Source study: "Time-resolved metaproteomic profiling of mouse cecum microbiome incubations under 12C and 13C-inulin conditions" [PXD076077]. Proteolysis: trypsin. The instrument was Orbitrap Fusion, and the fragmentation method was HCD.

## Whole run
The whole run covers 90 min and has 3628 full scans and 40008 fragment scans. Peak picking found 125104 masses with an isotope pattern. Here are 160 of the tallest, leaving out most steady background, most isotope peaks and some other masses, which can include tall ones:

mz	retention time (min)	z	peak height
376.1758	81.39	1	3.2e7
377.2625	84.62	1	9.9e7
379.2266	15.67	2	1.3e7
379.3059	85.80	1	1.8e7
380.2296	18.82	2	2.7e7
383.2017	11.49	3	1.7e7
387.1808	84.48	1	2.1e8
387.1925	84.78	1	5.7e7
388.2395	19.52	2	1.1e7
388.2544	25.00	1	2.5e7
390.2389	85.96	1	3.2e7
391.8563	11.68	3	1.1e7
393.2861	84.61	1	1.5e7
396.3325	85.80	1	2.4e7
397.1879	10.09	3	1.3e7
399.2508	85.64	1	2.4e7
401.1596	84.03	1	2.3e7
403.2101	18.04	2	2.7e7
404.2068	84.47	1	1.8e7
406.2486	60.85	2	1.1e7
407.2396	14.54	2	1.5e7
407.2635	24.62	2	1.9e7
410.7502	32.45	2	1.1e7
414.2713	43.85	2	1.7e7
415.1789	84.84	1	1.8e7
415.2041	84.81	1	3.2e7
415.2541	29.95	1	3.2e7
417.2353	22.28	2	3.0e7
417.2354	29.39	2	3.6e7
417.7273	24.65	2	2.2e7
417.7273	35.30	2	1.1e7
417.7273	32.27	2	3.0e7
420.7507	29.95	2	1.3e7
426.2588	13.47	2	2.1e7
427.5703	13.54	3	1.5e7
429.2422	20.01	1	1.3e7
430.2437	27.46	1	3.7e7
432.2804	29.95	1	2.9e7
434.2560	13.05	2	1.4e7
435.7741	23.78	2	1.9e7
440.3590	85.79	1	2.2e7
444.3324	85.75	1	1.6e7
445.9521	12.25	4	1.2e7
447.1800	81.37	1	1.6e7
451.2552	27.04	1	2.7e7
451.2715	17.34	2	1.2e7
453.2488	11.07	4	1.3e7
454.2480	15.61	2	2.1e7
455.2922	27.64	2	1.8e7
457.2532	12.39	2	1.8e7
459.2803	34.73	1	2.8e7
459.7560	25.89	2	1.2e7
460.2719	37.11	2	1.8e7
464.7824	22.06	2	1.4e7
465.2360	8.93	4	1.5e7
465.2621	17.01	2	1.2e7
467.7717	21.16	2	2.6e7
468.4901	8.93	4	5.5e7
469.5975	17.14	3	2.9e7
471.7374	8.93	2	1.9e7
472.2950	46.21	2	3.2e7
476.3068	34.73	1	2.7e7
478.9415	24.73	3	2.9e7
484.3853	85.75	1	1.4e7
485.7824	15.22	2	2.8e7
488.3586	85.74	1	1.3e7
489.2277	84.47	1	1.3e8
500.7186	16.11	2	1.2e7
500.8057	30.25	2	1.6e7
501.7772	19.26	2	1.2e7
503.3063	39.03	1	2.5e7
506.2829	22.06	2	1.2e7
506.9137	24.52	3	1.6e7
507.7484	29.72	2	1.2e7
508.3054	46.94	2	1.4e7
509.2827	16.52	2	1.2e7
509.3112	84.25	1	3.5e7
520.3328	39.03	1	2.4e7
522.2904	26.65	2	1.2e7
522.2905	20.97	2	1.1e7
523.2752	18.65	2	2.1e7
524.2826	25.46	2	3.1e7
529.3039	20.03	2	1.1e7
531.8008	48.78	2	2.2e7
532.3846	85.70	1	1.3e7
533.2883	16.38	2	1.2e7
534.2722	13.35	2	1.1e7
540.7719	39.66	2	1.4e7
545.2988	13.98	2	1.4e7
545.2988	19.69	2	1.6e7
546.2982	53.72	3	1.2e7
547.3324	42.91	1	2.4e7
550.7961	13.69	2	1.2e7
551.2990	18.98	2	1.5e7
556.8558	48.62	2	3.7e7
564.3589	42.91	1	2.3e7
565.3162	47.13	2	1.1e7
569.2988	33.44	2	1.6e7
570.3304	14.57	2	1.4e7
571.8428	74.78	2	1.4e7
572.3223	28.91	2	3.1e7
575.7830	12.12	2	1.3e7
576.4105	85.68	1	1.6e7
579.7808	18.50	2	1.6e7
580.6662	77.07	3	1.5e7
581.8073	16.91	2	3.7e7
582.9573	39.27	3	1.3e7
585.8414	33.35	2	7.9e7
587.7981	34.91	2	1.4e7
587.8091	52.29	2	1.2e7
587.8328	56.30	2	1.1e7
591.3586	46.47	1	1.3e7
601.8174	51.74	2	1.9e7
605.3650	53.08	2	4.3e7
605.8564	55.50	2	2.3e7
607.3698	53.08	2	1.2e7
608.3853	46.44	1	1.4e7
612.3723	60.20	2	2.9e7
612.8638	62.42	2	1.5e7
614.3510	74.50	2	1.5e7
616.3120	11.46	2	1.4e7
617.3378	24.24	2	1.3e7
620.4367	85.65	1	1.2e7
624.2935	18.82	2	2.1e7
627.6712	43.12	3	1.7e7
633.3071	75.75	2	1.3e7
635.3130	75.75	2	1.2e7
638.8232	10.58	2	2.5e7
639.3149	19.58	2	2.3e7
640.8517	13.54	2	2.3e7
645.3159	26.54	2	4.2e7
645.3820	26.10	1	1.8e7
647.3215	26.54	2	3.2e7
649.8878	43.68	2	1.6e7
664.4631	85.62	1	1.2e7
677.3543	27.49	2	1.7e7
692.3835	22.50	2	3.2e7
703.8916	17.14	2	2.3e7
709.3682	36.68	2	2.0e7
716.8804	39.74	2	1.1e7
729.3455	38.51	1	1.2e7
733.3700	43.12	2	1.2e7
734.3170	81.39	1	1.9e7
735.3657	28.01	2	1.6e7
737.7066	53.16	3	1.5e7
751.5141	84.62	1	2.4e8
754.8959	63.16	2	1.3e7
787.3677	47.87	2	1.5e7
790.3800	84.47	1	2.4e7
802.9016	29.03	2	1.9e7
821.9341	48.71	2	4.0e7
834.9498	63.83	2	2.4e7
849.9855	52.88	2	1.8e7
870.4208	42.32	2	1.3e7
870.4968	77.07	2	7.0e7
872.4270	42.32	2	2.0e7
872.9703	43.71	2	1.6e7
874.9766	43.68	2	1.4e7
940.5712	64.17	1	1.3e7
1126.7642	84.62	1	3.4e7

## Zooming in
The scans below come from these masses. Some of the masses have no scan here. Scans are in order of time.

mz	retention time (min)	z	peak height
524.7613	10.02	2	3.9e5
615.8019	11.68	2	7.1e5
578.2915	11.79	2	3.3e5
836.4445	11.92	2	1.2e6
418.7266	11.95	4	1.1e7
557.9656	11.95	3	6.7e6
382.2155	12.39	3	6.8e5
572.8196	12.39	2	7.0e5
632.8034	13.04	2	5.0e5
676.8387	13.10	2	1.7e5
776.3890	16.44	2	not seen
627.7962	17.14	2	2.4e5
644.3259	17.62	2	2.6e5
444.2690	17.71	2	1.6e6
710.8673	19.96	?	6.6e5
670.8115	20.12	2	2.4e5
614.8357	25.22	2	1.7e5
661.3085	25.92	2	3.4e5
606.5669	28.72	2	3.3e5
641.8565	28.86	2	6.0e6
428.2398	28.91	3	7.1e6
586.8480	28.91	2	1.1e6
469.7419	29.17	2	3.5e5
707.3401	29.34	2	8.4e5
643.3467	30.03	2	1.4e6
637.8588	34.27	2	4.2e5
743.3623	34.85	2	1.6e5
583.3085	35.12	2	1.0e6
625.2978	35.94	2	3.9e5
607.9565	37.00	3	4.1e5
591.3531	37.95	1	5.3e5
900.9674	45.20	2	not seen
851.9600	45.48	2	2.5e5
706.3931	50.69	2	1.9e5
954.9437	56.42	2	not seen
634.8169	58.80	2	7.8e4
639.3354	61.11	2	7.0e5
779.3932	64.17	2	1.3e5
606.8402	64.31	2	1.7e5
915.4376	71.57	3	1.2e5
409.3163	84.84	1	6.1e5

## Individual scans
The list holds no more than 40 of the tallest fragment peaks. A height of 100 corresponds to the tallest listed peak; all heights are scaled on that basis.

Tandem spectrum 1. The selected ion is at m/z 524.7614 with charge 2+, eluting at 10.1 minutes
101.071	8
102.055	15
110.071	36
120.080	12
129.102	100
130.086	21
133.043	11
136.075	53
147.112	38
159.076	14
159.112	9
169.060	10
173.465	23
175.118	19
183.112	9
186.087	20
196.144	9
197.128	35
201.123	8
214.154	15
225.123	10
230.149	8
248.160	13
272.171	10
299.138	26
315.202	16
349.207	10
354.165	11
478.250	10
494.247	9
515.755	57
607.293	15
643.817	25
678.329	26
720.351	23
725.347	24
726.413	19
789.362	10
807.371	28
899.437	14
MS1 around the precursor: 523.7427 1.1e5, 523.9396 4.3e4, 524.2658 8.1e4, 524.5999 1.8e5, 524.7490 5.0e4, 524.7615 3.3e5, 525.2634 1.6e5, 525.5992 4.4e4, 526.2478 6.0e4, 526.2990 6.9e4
Peak annotations: y1 +K at 147.112; y2 +T at 248.160; y3 +T at 349.207; y4 +E at 478.250; y5 +E at 607.293; y6 +A at 678.329; y7 +E at 807.371; y1-H2O at 129.102; y1-NH3 at 130.086; y2-H2O at 230.149; y7-H2O at 789.362; b2-NH3 at 225.123; b3-NH3 at 354.165; a1 at 101.071; a2 at 214.154; p-H2O 2+ at 515.755; imm. E at 102.055
Call: QLEAEETTK (99%)

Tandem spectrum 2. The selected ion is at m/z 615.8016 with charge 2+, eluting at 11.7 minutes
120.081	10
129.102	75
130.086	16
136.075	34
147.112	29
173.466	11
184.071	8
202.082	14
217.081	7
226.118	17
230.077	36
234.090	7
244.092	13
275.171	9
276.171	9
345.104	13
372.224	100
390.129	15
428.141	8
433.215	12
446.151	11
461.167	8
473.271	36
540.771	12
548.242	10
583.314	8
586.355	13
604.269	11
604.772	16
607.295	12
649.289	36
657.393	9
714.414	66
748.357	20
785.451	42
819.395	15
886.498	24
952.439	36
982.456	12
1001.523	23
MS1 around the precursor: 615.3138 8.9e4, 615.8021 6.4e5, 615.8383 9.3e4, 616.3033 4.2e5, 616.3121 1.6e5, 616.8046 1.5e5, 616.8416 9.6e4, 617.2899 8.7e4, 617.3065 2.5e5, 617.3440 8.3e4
Peak annotations: y1 +K at 147.112; y2 +Q at 275.171; y3 +P at 372.224; y4 +T at 473.271; y5 +I at 586.355; y6 +A at 657.393; y7 +G at 714.414; y8 +A at 785.451; y9 +T at 886.498; y10 +D at 1001.523; b2 +ND at 230.077; b3 +D at 345.104; b4 +T at 446.151; y1-H2O at 129.102; y1-NH3 at 130.086; b4-H2O at 428.141; a2 at 202.082; int DT at 217.081; int PQ at 226.118
Call: NDDTAGAITPQK (99%)

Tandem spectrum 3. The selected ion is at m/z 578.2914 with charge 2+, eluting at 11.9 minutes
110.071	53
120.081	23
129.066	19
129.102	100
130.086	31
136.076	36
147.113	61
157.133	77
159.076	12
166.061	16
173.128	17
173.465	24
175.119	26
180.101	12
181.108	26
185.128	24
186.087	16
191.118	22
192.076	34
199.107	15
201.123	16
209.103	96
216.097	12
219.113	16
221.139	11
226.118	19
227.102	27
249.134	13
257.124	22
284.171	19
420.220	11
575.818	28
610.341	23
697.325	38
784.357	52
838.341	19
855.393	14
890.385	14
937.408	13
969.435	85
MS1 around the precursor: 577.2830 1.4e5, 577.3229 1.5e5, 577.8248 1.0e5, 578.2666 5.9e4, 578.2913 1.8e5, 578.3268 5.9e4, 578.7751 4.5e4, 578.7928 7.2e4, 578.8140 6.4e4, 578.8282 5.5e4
Peak annotations: y1 +R at 175.119; y6 at 610.341; imm. H at 110.071
Call: STDEIAAVGHR (60%); alternatively AIC(cam)IGC(cam)GYLK selected as M+1 (10%)
The fragments do not clearly separate these candidates.
Apparently also in the isolation window: ALGGASGGYTSGR [z=2] - b2 at 185.128; y4 at 420.220; y7 at 697.325; y8 at 784.357; y9 at 855.393; y11 at 969.435

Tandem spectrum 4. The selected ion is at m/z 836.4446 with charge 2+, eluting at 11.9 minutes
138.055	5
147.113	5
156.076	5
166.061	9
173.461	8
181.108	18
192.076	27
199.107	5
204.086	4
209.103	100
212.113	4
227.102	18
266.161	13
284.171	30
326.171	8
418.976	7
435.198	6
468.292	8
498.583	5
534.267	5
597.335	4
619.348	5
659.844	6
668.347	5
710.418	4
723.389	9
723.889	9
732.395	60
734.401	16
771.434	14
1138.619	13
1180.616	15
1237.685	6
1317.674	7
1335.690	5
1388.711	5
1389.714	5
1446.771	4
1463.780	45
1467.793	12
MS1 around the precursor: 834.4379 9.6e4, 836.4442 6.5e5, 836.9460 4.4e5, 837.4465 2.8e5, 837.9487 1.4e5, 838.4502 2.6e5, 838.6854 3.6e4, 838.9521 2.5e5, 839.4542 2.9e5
Peak annotations: y1 +K at 147.113; y2 +H at 284.171; y4 +AI at 468.292; y5 +E at 597.335; y6 +L at 710.418; y10 at 1138.619; y11 +V at 1237.685; y11 2+ at 619.348; y13 +PE at 1463.780; y13 2+ at 732.395; b2 +AH at 209.103; b4 +PE at 435.198; b5 +V at 534.267; b13 at 1388.711; y2-H2O at 266.161; y13-H2O 2+ at 723.389; y13-NH3 2+ at 723.889; a2 at 181.108; int PE-CO at 199.107; int PE at 227.102; int PEV at 326.171; b13 M+1 at 1389.714
Call: AHPEVGENKLEAIHK (99%)

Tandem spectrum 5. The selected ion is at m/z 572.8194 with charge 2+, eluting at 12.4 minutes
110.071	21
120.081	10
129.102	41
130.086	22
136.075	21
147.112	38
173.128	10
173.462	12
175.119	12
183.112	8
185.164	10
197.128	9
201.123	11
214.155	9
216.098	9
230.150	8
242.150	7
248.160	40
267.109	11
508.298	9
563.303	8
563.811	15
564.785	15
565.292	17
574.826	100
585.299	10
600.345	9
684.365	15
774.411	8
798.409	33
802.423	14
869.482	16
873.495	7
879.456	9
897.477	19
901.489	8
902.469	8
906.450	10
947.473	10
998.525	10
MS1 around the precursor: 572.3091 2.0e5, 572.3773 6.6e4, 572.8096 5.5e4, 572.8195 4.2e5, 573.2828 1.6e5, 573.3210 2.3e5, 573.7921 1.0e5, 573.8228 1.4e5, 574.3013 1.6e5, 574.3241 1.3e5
Peak annotations: y1 +K at 147.112; y2 +T at 248.160; y9 2+ at 508.298; b5 at 585.299; b6 +V at 684.365; b7 +N at 798.409; b8 +V at 897.477; b9 +T at 998.525; y1-H2O at 129.102; y1-NH3 at 130.086; y2-H2O at 230.150; a8 at 869.482; p-H2O 2+ at 563.811
Call: ERDIAVNVTK (99%)

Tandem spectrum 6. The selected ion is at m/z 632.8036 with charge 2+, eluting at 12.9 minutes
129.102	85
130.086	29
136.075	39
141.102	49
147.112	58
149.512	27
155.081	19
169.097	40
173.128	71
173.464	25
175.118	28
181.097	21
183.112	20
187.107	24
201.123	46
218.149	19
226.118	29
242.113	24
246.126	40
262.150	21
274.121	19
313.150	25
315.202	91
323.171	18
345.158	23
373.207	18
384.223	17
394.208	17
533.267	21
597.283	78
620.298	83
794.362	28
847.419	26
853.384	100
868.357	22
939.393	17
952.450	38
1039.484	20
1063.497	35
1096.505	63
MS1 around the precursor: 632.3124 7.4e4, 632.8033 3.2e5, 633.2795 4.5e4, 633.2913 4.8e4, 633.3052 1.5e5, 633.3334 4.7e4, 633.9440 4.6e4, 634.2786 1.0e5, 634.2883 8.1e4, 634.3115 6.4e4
Peak annotations: y1 +K at 147.112; y2 +A at 218.149; y3 +P at 315.202; y8 at 853.384; y9 +V at 952.450; y10 +S at 1039.484; y11 +G at 1096.505; y12 2+ +P at 597.283; b2 +AP at 169.097; b3 +G at 226.118; b4 +S at 313.150; y1-H2O at 129.102; y1-NH3 at 130.086; y2-NH3 at 201.123; b5-H2O at 394.208; a2 at 141.102; int PG at 155.081; int SV at 187.107; int PGS at 242.113; imm. Y at 136.075
Call: APGSVGAC(cam)SYPAK (99%)

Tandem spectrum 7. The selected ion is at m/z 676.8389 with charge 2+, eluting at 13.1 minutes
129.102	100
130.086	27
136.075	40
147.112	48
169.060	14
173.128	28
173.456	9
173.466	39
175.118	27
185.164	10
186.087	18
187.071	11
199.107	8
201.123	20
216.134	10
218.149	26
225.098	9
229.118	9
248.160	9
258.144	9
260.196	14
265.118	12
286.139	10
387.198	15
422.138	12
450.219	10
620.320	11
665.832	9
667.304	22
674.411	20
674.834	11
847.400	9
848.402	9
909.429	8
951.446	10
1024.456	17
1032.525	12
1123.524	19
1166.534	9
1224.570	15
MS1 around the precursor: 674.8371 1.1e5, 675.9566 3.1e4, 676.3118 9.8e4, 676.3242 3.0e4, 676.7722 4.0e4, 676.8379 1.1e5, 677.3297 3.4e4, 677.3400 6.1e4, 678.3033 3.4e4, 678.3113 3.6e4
Peak annotations: y1 +K at 147.112; y2 +A at 218.149; y6 at 667.304; y8 +EI at 909.429; y9 +N(deam) at 1024.456; y10 +V at 1123.524; y11 +T at 1224.570; y1-H2O at 129.102; y1-NH3 at 130.086; y2-NH3 at 201.123; imm. Y at 136.075
Call: KTVN(deam)EIGYNDAK (99%)

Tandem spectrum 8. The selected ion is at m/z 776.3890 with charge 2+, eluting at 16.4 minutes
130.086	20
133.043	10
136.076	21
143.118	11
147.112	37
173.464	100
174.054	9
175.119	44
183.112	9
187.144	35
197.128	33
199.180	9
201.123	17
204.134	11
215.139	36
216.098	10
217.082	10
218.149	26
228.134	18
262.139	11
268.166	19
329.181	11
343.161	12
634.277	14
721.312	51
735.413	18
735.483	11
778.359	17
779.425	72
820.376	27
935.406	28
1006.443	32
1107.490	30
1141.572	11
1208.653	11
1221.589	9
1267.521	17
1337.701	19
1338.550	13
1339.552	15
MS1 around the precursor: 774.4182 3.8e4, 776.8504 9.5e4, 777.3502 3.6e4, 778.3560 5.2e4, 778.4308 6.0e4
Peak annotations: no ion series assigned
Call: none found

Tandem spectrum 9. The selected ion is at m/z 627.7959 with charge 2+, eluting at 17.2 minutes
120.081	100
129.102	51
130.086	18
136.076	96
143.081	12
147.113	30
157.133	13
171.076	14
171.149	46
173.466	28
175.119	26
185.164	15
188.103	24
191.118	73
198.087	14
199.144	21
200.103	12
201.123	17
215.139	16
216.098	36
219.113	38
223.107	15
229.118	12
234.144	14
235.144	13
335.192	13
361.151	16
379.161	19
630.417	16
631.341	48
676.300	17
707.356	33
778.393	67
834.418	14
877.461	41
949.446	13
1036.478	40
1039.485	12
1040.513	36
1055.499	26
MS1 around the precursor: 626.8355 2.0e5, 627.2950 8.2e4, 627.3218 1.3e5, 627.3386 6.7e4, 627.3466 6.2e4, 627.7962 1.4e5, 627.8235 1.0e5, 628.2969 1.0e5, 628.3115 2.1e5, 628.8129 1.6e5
Peak annotations: y1 +K at 147.113; y2 +S at 234.144; y7 at 834.418; y8 +D at 949.446; y9 +S at 1036.478; b2 +FA at 219.113; y1-H2O at 129.102; y1-NH3 at 130.086; a2 at 191.118; imm. F at 120.081
Call: FASDTEQELSK (99%)

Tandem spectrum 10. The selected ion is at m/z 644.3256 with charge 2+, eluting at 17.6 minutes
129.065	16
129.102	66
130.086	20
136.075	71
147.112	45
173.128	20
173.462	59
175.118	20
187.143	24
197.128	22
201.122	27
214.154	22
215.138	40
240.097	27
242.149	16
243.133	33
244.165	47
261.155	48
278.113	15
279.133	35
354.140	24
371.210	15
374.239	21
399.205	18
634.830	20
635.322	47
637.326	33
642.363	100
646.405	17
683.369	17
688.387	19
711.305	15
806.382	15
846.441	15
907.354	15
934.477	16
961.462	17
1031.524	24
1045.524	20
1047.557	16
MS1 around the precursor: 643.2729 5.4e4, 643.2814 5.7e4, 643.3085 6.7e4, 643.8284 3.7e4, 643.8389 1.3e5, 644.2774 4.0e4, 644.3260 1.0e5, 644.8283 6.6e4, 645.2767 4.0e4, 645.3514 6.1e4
Peak annotations: y1 +K at 147.112; y2 +N at 261.155; y3 +I at 374.239; y7 at 846.441; y10 +GGA at 1031.524; y1-H2O at 129.102; y1-NH3 at 130.086; b2-NH3 at 240.097; b4-NH3 at 354.140; b8-NH3 at 711.305; p-H2O 2+ at 635.322; int AWI at 371.210
Call: QQGGATNAWINK (90%)

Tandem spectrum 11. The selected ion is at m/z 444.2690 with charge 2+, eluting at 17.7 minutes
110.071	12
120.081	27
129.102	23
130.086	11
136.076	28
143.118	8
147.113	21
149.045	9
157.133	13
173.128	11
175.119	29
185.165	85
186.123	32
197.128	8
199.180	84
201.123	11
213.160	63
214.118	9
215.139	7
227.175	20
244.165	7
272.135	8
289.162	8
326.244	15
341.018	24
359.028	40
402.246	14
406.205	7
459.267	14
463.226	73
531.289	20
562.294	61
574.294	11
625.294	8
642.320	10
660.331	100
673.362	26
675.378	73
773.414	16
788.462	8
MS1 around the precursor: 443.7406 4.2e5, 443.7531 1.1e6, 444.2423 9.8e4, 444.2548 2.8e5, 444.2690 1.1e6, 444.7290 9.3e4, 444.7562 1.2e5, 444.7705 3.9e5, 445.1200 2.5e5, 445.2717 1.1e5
Peak annotations: y1 +R at 175.119; y4 +GSS at 406.205; y5 +G at 463.226; y6 +V at 562.294; y7 +L at 675.378; y8 +L at 788.462; b2 +VL at 213.160; b3 +L at 326.244; a2 at 185.165; int VGG at 214.118
Call: VLLVGGSSR (85%); alternatively VILVGGSSR (15%)
The I/L forms fit the peaks equally well.

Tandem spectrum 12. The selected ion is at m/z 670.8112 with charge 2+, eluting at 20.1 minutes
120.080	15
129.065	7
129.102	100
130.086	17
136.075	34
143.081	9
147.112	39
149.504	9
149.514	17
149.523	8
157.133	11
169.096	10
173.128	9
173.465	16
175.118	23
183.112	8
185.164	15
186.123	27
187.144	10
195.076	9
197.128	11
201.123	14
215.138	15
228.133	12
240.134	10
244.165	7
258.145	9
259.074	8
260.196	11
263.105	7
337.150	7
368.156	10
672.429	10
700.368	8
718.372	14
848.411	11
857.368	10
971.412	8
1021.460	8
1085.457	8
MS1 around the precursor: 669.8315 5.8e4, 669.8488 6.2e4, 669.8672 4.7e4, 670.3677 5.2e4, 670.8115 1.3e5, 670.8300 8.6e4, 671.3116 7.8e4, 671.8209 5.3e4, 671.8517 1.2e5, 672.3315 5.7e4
Peak annotations: y1 +K at 147.112; y2 +I at 260.196; y7 at 857.368; y8 +N at 971.412; y9 +N at 1085.457; b2 +AA at 143.081; y1-H2O at 129.102; y1-NH3 at 130.086; y9-CH4SO at 1021.460; imm. Y at 136.075
Call: AAINNGYDM(ox)DIK (99%)

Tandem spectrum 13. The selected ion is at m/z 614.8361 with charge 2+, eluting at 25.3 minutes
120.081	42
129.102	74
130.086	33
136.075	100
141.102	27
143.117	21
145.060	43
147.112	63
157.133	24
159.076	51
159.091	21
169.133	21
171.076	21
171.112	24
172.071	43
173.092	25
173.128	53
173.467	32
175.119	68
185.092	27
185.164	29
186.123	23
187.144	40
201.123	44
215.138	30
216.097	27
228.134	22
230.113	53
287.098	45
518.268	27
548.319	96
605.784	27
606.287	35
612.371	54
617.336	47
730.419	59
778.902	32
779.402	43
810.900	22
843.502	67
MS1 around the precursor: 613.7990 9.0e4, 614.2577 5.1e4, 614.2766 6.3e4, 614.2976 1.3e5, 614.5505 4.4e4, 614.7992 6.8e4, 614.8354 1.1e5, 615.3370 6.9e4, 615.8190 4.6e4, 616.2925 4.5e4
Peak annotations: y1 +R at 175.119; y4 +QNT at 518.268; y5 +V at 617.336; y6 +L at 730.419; y7 +L at 843.502; b2 +NG at 172.071; b3 +D at 287.098
Call: NGDVLLVQNTR (99%)

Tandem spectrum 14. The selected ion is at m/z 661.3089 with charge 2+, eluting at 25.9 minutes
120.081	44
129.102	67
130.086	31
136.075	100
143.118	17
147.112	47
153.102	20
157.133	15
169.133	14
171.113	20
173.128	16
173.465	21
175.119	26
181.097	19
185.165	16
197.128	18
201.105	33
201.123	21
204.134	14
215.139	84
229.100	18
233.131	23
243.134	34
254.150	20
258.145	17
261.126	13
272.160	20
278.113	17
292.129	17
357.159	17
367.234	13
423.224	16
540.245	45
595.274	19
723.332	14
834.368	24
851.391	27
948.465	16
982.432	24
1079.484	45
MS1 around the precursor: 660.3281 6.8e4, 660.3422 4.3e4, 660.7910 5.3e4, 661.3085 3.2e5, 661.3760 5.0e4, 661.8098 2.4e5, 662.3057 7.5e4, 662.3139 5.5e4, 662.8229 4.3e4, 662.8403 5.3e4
Peak annotations: y1 +K at 147.112; y3 +FE at 423.224; y5 +GD at 595.274; y6 +Q at 723.332; y7 +Q at 851.391; y8 +M at 982.432; y9 +P at 1079.484; y9 2+ at 540.245; b2 +LE at 243.134; y1-H2O at 129.102; y1-NH3 at 130.086; y2-H2O at 258.145; y7-NH3 at 834.368; a2 at 215.139; int PM-CO at 201.105; int PM at 229.100; int PMQ at 357.159; imm. F at 120.081
Call: LEPMQQGDFEK (99%)

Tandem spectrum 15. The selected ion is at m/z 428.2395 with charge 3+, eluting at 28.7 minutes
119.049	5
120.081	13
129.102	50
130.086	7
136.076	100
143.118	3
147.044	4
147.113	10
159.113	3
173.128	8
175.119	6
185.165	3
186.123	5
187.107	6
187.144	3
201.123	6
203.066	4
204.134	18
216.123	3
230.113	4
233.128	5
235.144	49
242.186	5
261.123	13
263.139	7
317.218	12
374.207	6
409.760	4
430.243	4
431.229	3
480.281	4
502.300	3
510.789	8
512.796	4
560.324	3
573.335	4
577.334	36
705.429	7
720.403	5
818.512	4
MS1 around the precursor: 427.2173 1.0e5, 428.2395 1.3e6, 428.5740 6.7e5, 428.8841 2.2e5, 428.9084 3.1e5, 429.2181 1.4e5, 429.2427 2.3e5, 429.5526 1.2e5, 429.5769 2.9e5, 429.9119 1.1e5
Peak annotations: y1 +K at 147.113; y2 +G at 204.134; y3 +I at 317.218; y3 2+ at 159.113; y4 +Y at 480.281; y5 +P at 577.334; y6 +K at 705.429; y7 +L at 818.512; y7 2+ at 409.760; y9 2+ +SD at 510.789; y10 2+ +V at 560.324; b2 +YV at 263.139; y1-H2O at 129.102; y1-NH3 at 130.086; y2-H2O at 186.123; y2-NH3 at 187.107; a2 at 235.144; int SD at 203.066; int PY-CO at 233.128; int LK at 242.186; int PY at 261.123; int PYI at 374.207; int PYIG at 431.229; int LKPY at 502.300; imm. Y at 136.076
Call: YVSDLKPYIGK (99%)

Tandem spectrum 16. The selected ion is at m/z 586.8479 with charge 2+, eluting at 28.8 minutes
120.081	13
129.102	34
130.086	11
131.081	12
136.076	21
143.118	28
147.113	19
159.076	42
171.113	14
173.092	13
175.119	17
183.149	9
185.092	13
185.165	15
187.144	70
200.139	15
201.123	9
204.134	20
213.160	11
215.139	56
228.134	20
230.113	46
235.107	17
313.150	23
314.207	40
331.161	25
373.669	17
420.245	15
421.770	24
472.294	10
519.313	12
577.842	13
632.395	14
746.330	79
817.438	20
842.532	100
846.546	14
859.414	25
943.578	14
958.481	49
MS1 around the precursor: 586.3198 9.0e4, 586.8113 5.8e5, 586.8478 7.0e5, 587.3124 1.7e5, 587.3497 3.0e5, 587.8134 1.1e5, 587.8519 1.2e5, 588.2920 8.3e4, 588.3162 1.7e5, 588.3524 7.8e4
Peak annotations: y1 +K at 147.113; y4 +TAT at 420.245; y5 +V at 519.313; y6 +L at 632.395; y8 +PL at 842.532; y8 2+ at 421.770; y9 +T at 943.578; y9 2+ at 472.294; b2 +TG at 159.076; b3 +A at 230.113; b4 +T at 331.161; y1-H2O at 129.102; y1-NH3 at 130.086; b4-H2O at 313.150; a2 at 131.081; p-H2O 2+ at 577.842; int LVT at 314.207
Call: TGATPLLVTATK (99%)

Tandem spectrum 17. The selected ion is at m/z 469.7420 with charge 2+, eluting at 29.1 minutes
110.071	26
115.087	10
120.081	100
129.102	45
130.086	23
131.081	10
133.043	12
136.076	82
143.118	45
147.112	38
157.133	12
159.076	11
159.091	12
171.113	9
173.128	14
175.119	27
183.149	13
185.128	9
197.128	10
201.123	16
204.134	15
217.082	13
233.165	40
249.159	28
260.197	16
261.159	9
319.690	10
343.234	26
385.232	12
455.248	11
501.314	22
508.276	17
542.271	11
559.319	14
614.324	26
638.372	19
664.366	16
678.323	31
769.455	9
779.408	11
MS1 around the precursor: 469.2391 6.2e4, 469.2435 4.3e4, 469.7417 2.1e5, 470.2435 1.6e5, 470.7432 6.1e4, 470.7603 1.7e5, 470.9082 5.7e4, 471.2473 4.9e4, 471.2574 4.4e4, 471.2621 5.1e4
Peak annotations: no ion series assigned
Call: unassigned

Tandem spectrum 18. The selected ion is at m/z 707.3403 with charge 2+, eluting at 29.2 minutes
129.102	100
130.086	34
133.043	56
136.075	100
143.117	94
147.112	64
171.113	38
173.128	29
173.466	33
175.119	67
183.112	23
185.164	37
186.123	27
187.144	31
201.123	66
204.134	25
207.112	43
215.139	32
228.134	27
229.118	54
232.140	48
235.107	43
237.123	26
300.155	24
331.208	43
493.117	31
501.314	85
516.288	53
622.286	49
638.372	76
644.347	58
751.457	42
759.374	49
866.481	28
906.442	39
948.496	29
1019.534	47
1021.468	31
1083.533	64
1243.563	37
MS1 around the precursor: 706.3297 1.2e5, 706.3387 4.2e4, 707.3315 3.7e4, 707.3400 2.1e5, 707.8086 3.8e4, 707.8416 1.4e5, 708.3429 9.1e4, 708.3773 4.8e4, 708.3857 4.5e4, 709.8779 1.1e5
Peak annotations: no ion series assigned
Call: unknown

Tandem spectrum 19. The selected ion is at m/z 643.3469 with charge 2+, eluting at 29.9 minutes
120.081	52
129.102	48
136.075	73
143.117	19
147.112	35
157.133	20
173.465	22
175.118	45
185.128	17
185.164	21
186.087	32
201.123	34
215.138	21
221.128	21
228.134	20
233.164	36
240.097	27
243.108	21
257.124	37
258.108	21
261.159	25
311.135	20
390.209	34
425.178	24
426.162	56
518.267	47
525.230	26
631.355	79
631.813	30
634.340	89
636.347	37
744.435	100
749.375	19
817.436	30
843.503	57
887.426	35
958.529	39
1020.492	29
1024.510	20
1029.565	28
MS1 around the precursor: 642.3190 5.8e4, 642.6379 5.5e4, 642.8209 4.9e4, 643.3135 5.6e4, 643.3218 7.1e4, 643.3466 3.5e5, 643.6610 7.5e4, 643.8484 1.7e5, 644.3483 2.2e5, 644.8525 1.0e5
Peak annotations: y1 +R at 175.118; y3 +SQ at 390.209; y4 +Q at 518.267; y5 +L at 631.355; y6 +L at 744.435; y7 +V at 843.503; y8 +D at 958.529; y9 +A at 1029.565; b2 +QG at 186.087; b3 +A at 257.124; b3-NH3 at 240.097; b4-NH3 at 311.135; b5-H2O at 425.178; b5-NH3 at 426.162; b6-NH3 at 525.230; p-H2O 2+ at 634.340; int AAD at 258.108
Call: QGAADVLLQSQR (99%)

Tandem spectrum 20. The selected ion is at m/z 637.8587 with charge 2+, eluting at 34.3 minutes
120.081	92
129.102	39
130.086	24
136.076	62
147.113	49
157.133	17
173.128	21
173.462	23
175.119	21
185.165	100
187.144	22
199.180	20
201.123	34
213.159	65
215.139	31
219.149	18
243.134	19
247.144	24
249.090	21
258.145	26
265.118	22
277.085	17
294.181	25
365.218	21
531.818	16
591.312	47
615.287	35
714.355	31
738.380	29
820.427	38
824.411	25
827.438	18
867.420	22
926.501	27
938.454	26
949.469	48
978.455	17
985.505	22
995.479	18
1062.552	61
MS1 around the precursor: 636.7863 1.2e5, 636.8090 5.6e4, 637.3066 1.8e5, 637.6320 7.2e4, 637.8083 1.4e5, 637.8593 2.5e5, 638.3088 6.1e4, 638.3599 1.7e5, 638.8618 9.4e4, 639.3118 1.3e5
Peak annotations: y1 +K at 147.113; y7 at 820.427; y8 +E at 949.469; y9 +I at 1062.552; b2 +VI at 213.159; y1-H2O at 129.102; y1-NH3 at 130.086; y2-NH3 at 258.145; a2 at 185.165; imm. F at 120.081
Call: VIIENANFVQK (90%)
Apparently also in the isolation window: M(ox)EQEFPEAFK [z=2] - b2 at 277.085; y2 at 294.181; y3 at 365.218; y5 at 591.312; y6 at 738.380; y7 at 867.420; y8 at 995.479

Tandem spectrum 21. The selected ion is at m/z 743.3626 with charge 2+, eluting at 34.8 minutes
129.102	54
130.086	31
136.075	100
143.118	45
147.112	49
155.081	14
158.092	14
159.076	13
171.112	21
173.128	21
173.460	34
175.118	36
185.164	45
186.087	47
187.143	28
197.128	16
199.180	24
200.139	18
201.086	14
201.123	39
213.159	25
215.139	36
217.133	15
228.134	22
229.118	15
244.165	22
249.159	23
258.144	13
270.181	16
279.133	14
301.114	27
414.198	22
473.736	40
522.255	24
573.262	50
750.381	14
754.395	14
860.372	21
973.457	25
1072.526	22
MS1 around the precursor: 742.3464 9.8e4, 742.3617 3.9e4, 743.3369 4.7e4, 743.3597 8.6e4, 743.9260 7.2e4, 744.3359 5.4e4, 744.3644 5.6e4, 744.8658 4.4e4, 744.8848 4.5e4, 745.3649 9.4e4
Peak annotations: y1 +R at 175.118; y5 at 573.262; y8 +ATD at 860.372; y9 +L at 973.457; y10 +V at 1072.526; b2 +NA at 186.087; b3 +D at 301.114; b4 +I at 414.198; a2 at 158.092
Call: NADIVLATDPDADR (50%); alternatively NADLVLATDPDADR (50%)
The I/L forms fit the peaks equally well.

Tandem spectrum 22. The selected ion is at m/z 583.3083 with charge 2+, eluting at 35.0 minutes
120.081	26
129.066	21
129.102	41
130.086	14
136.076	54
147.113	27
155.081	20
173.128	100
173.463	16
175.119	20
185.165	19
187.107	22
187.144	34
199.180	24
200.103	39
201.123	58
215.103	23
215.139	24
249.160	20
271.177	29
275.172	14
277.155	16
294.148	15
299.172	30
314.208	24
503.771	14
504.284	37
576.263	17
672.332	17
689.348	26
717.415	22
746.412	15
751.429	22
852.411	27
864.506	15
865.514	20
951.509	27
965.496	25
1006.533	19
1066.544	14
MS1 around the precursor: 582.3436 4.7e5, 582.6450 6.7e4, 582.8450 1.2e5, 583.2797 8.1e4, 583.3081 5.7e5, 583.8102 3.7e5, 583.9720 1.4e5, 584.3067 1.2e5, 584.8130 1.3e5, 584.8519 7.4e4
Peak annotations: y1 +K at 147.113; y2 +Q at 275.172; y5 +ADD at 576.263; y6 +I at 689.348; y7 +Y at 852.411; y8 +L at 965.496; b2 +SI at 201.123; b3 +L at 314.208; y1-H2O at 129.102; y1-NH3 at 130.086; a2 at 173.128; imm. Y at 136.076
Call: SILYIADDQK (99%)

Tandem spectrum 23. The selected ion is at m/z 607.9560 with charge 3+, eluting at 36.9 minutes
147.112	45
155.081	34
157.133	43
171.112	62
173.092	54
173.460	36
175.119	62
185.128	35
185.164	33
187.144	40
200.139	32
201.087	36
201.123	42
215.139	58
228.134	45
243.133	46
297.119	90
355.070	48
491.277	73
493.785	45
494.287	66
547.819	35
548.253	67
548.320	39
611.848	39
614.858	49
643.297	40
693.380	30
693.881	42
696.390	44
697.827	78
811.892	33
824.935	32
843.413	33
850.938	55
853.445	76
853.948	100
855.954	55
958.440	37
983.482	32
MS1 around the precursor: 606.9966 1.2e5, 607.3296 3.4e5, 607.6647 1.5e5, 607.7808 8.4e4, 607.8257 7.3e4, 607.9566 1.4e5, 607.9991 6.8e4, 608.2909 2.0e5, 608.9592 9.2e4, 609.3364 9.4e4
Peak annotations: y1 +R at 175.119; y5 at 643.297; y7 +TV at 843.413; y8 +D at 958.440; y9 2+ +H at 548.253; y12 2+ +DAI at 697.827; b3-H2O at 297.119
Call: EQGLDAIHDTVHEMAR (90%)

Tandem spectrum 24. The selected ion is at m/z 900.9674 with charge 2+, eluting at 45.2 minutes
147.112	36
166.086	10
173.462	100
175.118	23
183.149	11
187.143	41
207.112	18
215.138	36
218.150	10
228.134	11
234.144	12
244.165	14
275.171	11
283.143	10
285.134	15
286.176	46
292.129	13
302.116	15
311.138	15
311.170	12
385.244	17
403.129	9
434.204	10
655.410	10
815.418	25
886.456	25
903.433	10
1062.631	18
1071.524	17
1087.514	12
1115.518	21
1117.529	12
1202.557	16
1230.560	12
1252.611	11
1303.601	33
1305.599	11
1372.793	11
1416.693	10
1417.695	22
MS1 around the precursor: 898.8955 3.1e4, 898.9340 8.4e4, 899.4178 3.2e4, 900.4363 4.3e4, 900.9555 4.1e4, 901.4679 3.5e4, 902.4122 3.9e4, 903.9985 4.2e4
Peak annotations: y1 +R at 175.118; y8 at 815.418; y9 +A at 886.456; y12 +GGD at 1115.518; y13 +S at 1202.557; y14 +T at 1303.601; y15 +L at 1416.693; b2 +TI at 215.138; b3 +A at 286.176; b4 +V at 385.244; a2 at 187.143
Call: TIAVLTSGGDAPGMNAAVR (99%)

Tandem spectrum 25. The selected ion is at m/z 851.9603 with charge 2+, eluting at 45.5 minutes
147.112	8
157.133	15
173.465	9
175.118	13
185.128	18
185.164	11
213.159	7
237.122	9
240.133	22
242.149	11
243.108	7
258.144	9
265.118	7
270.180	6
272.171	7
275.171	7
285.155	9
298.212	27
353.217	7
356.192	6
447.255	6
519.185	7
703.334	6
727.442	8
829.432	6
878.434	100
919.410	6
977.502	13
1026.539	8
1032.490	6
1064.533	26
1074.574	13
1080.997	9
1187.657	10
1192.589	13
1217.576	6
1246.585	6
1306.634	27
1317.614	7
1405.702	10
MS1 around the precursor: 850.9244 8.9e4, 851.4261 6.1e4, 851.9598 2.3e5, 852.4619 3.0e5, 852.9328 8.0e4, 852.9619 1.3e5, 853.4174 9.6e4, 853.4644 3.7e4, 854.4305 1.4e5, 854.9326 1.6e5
Peak annotations: y1 +R at 175.118; y8 at 878.434; y9 +V at 977.502; y10 +S at 1064.533; y11 +Q at 1192.589; y12 +N at 1306.634; y13 +V at 1405.702; b2 +AI at 185.128; b3 +I at 298.212; a2 at 157.133; int IV-CO at 185.164; int IV at 213.159; int NQ at 243.108
Call: AIIVNQSVPGTTEAFR (99%)

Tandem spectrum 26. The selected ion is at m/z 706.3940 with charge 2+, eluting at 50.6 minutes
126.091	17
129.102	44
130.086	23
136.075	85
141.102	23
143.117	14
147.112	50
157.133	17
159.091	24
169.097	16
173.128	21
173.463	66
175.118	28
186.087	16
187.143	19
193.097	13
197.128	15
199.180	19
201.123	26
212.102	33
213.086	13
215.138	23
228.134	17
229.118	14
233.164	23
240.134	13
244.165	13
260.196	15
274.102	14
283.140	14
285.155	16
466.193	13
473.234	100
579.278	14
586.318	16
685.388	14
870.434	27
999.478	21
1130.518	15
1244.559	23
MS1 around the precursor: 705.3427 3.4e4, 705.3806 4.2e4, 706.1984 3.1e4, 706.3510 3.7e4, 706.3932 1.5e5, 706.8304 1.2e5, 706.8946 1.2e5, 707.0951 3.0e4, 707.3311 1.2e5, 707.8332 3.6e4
Peak annotations: y1 +K at 147.112; y4 +PND at 473.234; y5 +I at 586.318; y6 +V at 685.388; b2 +QG at 186.087; b3 +V at 285.155; y1-H2O at 129.102; y1-NH3 at 130.086
Call: QGVDTLIVIPNDK (99%)

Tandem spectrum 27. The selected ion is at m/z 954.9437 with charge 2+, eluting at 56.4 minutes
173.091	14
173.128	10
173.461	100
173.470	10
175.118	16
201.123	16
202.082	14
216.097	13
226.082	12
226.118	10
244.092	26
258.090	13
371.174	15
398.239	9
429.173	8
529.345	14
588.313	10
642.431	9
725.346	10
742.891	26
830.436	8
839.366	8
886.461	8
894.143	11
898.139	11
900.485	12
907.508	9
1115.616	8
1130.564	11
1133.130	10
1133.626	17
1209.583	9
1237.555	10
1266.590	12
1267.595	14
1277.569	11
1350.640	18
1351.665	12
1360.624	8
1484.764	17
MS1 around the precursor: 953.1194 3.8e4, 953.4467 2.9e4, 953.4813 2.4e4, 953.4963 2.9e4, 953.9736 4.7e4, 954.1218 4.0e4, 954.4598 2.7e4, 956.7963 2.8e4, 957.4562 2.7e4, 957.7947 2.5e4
Peak annotations: no ion series assigned
Call: no confident match

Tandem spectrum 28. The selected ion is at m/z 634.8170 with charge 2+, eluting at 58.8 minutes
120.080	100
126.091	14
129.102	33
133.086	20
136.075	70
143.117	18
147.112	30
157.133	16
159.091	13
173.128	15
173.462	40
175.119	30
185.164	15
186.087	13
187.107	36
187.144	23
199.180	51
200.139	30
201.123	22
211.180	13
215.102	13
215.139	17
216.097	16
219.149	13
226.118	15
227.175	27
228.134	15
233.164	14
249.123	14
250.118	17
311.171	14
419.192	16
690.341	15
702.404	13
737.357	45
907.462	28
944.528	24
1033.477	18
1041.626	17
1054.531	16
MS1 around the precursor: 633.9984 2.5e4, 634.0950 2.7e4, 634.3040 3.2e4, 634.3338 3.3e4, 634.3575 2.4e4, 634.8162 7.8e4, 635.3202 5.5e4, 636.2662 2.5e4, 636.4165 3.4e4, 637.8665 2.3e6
Peak annotations: y1 +R at 175.119; y6 at 737.357; y8 +GI at 907.462; y9 +F at 1054.531; b2 +DV at 215.102; b4 +FG at 419.192; a2 at 187.107; imm. F at 120.080
Call: DVFGITFEQGR (99%)

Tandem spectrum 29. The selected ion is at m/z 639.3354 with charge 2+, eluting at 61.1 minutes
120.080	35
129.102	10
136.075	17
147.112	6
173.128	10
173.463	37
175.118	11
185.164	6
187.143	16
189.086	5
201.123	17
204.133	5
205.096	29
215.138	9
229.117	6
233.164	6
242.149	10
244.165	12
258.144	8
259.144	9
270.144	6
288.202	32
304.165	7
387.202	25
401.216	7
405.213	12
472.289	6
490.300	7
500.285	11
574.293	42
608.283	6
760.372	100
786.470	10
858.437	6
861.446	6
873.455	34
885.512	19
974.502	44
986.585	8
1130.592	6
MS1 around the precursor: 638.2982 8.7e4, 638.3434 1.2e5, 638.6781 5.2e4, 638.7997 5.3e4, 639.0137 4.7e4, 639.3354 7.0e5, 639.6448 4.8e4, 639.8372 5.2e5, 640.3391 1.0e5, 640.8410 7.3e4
Peak annotations: y1 +R at 175.118; y2 +L at 288.202; y5 +GND at 574.293; y6 +W at 760.372; y7 +I at 873.455; y8 +T at 974.502; y10 +GV at 1130.592; b2 +FG at 205.096; b3 +V at 304.165; b4 +T at 405.213; b4-H2O at 387.202; b5-H2O at 500.285; int VT-CO at 173.128; int TI-CO at 187.143; int VT at 201.123; int TI at 215.138; int DL at 229.117; int GVT at 258.144; int TIW at 401.216; imm. F at 120.080
Call: FGVTIWGNDLR (99%)

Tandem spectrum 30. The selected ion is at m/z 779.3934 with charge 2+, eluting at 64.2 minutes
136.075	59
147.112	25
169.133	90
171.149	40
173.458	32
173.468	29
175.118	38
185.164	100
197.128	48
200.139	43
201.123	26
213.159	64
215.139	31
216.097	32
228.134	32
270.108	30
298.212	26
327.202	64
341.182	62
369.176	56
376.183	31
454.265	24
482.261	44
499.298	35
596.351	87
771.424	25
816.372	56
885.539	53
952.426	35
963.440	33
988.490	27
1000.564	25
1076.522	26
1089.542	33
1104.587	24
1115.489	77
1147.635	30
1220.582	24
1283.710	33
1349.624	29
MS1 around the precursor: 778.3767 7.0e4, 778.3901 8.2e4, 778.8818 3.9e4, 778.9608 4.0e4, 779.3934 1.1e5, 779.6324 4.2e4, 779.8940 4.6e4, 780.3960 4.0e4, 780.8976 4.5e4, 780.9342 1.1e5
Peak annotations: y3 +KDN at 376.183; y7 at 816.372; y8 +F at 963.440; y9 +I at 1076.522; b3 +DGP at 270.108; b4 +V at 369.176; b5 +I at 482.261; a4 at 341.182; a5 at 454.265
Call: DGPVIIFPDDIKDN (45%); alternatively DGPVIIFPDDLKDN (45%)
The I/L forms fit the peaks equally well.

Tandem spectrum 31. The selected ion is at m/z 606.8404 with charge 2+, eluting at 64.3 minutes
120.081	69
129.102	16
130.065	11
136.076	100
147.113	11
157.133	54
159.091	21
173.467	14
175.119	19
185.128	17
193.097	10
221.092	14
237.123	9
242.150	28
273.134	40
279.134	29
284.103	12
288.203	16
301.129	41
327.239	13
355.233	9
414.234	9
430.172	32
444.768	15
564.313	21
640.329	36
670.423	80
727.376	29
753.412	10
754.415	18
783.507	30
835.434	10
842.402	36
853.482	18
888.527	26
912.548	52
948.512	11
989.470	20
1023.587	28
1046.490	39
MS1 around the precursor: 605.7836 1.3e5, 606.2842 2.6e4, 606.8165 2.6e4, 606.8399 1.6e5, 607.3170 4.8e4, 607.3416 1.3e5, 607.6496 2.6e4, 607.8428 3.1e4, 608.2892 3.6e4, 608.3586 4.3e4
Peak annotations: y1 +R at 175.119; y2 +L at 288.203; y6 at 670.423; y7 +L at 783.507; y8 +E at 912.548; b2 +WN at 301.129; b3 +E at 430.172; b2-NH3 at 284.103; a2 at 273.134; imm. W at 159.091
Call: WNELPTALLR (98%)

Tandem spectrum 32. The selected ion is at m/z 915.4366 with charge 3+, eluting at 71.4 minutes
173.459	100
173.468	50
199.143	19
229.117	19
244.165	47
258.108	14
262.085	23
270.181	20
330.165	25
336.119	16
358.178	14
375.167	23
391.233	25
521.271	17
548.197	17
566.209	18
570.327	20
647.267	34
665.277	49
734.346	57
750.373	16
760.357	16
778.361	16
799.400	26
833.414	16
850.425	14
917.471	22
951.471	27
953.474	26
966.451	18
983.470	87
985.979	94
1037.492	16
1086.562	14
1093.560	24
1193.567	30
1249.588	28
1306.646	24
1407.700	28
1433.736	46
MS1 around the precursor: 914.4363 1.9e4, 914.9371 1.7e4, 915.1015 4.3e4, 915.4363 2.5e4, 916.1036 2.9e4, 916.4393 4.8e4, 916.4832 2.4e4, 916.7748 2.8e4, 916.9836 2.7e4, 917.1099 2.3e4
Peak annotations: y2 +PK at 244.165; y3 +F at 391.233; y18 2+ at 983.470; b3 +DGY at 336.119; b5 +TE at 566.209; b6 +V at 665.277; b7 +I at 778.361; y18-CH4SO 2+ at 951.471; b5-H2O at 548.197; b6-H2O at 647.267; b7-H2O at 760.357; int TEV at 330.165; int PPY at 358.178; int PPYLV at 570.327
Call: DGYTEVIPPYLVNDASM(ox)QGTGQFPK selected as M+1 (90%)

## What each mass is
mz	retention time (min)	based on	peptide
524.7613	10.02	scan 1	QLEAEETTK
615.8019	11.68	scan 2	NDDTAGAITPQK
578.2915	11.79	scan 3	STDEIAAVGHR (uncertain)
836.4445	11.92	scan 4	AHPEVGENKLEAIHK
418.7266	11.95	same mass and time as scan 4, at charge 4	AHPEVGENKLEAIHK
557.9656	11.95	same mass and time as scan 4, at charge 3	AHPEVGENKLEAIHK
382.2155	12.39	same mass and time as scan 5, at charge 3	ERDIAVNVTK
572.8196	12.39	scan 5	ERDIAVNVTK
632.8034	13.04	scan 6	APGSVGAC(cam)SYPAK
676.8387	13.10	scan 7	KTVN(deam)EIGYNDAK
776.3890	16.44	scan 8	unknown
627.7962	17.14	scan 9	FASDTEQELSK
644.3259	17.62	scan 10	QQGGATNAWINK
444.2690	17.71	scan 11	VLLVGGSSR
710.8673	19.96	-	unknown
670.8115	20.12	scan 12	AAINNGYDM(ox)DIK
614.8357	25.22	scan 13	NGDVLLVQNTR
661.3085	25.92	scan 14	LEPMQQGDFEK
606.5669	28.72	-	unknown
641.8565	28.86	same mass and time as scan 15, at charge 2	YVSDLKPYIGK
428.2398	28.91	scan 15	YVSDLKPYIGK
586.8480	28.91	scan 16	TGATPLLVTATK
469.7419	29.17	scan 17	unknown
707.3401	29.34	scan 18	unknown
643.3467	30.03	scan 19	QGAADVLLQSQR
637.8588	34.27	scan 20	VIIENANFVQK
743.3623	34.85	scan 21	NADIVLATDPDADR (I or L uncertain)
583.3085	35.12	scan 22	SILYIADDQK
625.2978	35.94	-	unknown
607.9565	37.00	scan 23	EQGLDAIHDTVHEMAR
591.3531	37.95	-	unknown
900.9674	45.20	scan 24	TIAVLTSGGDAPGMNAAVR
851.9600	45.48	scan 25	AIIVNQSVPGTTEAFR
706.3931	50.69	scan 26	QGVDTLIVIPNDK
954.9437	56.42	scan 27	unknown
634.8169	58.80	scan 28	DVFGITFEQGR
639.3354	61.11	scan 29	FGVTIWGNDLR
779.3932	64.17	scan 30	DGPVIIFPDDIKDN (I or L uncertain)
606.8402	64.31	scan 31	WNELPTALLR
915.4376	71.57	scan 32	DGYTEVIPPYLVNDASM(ox)QGTGQFPK selected as M+1
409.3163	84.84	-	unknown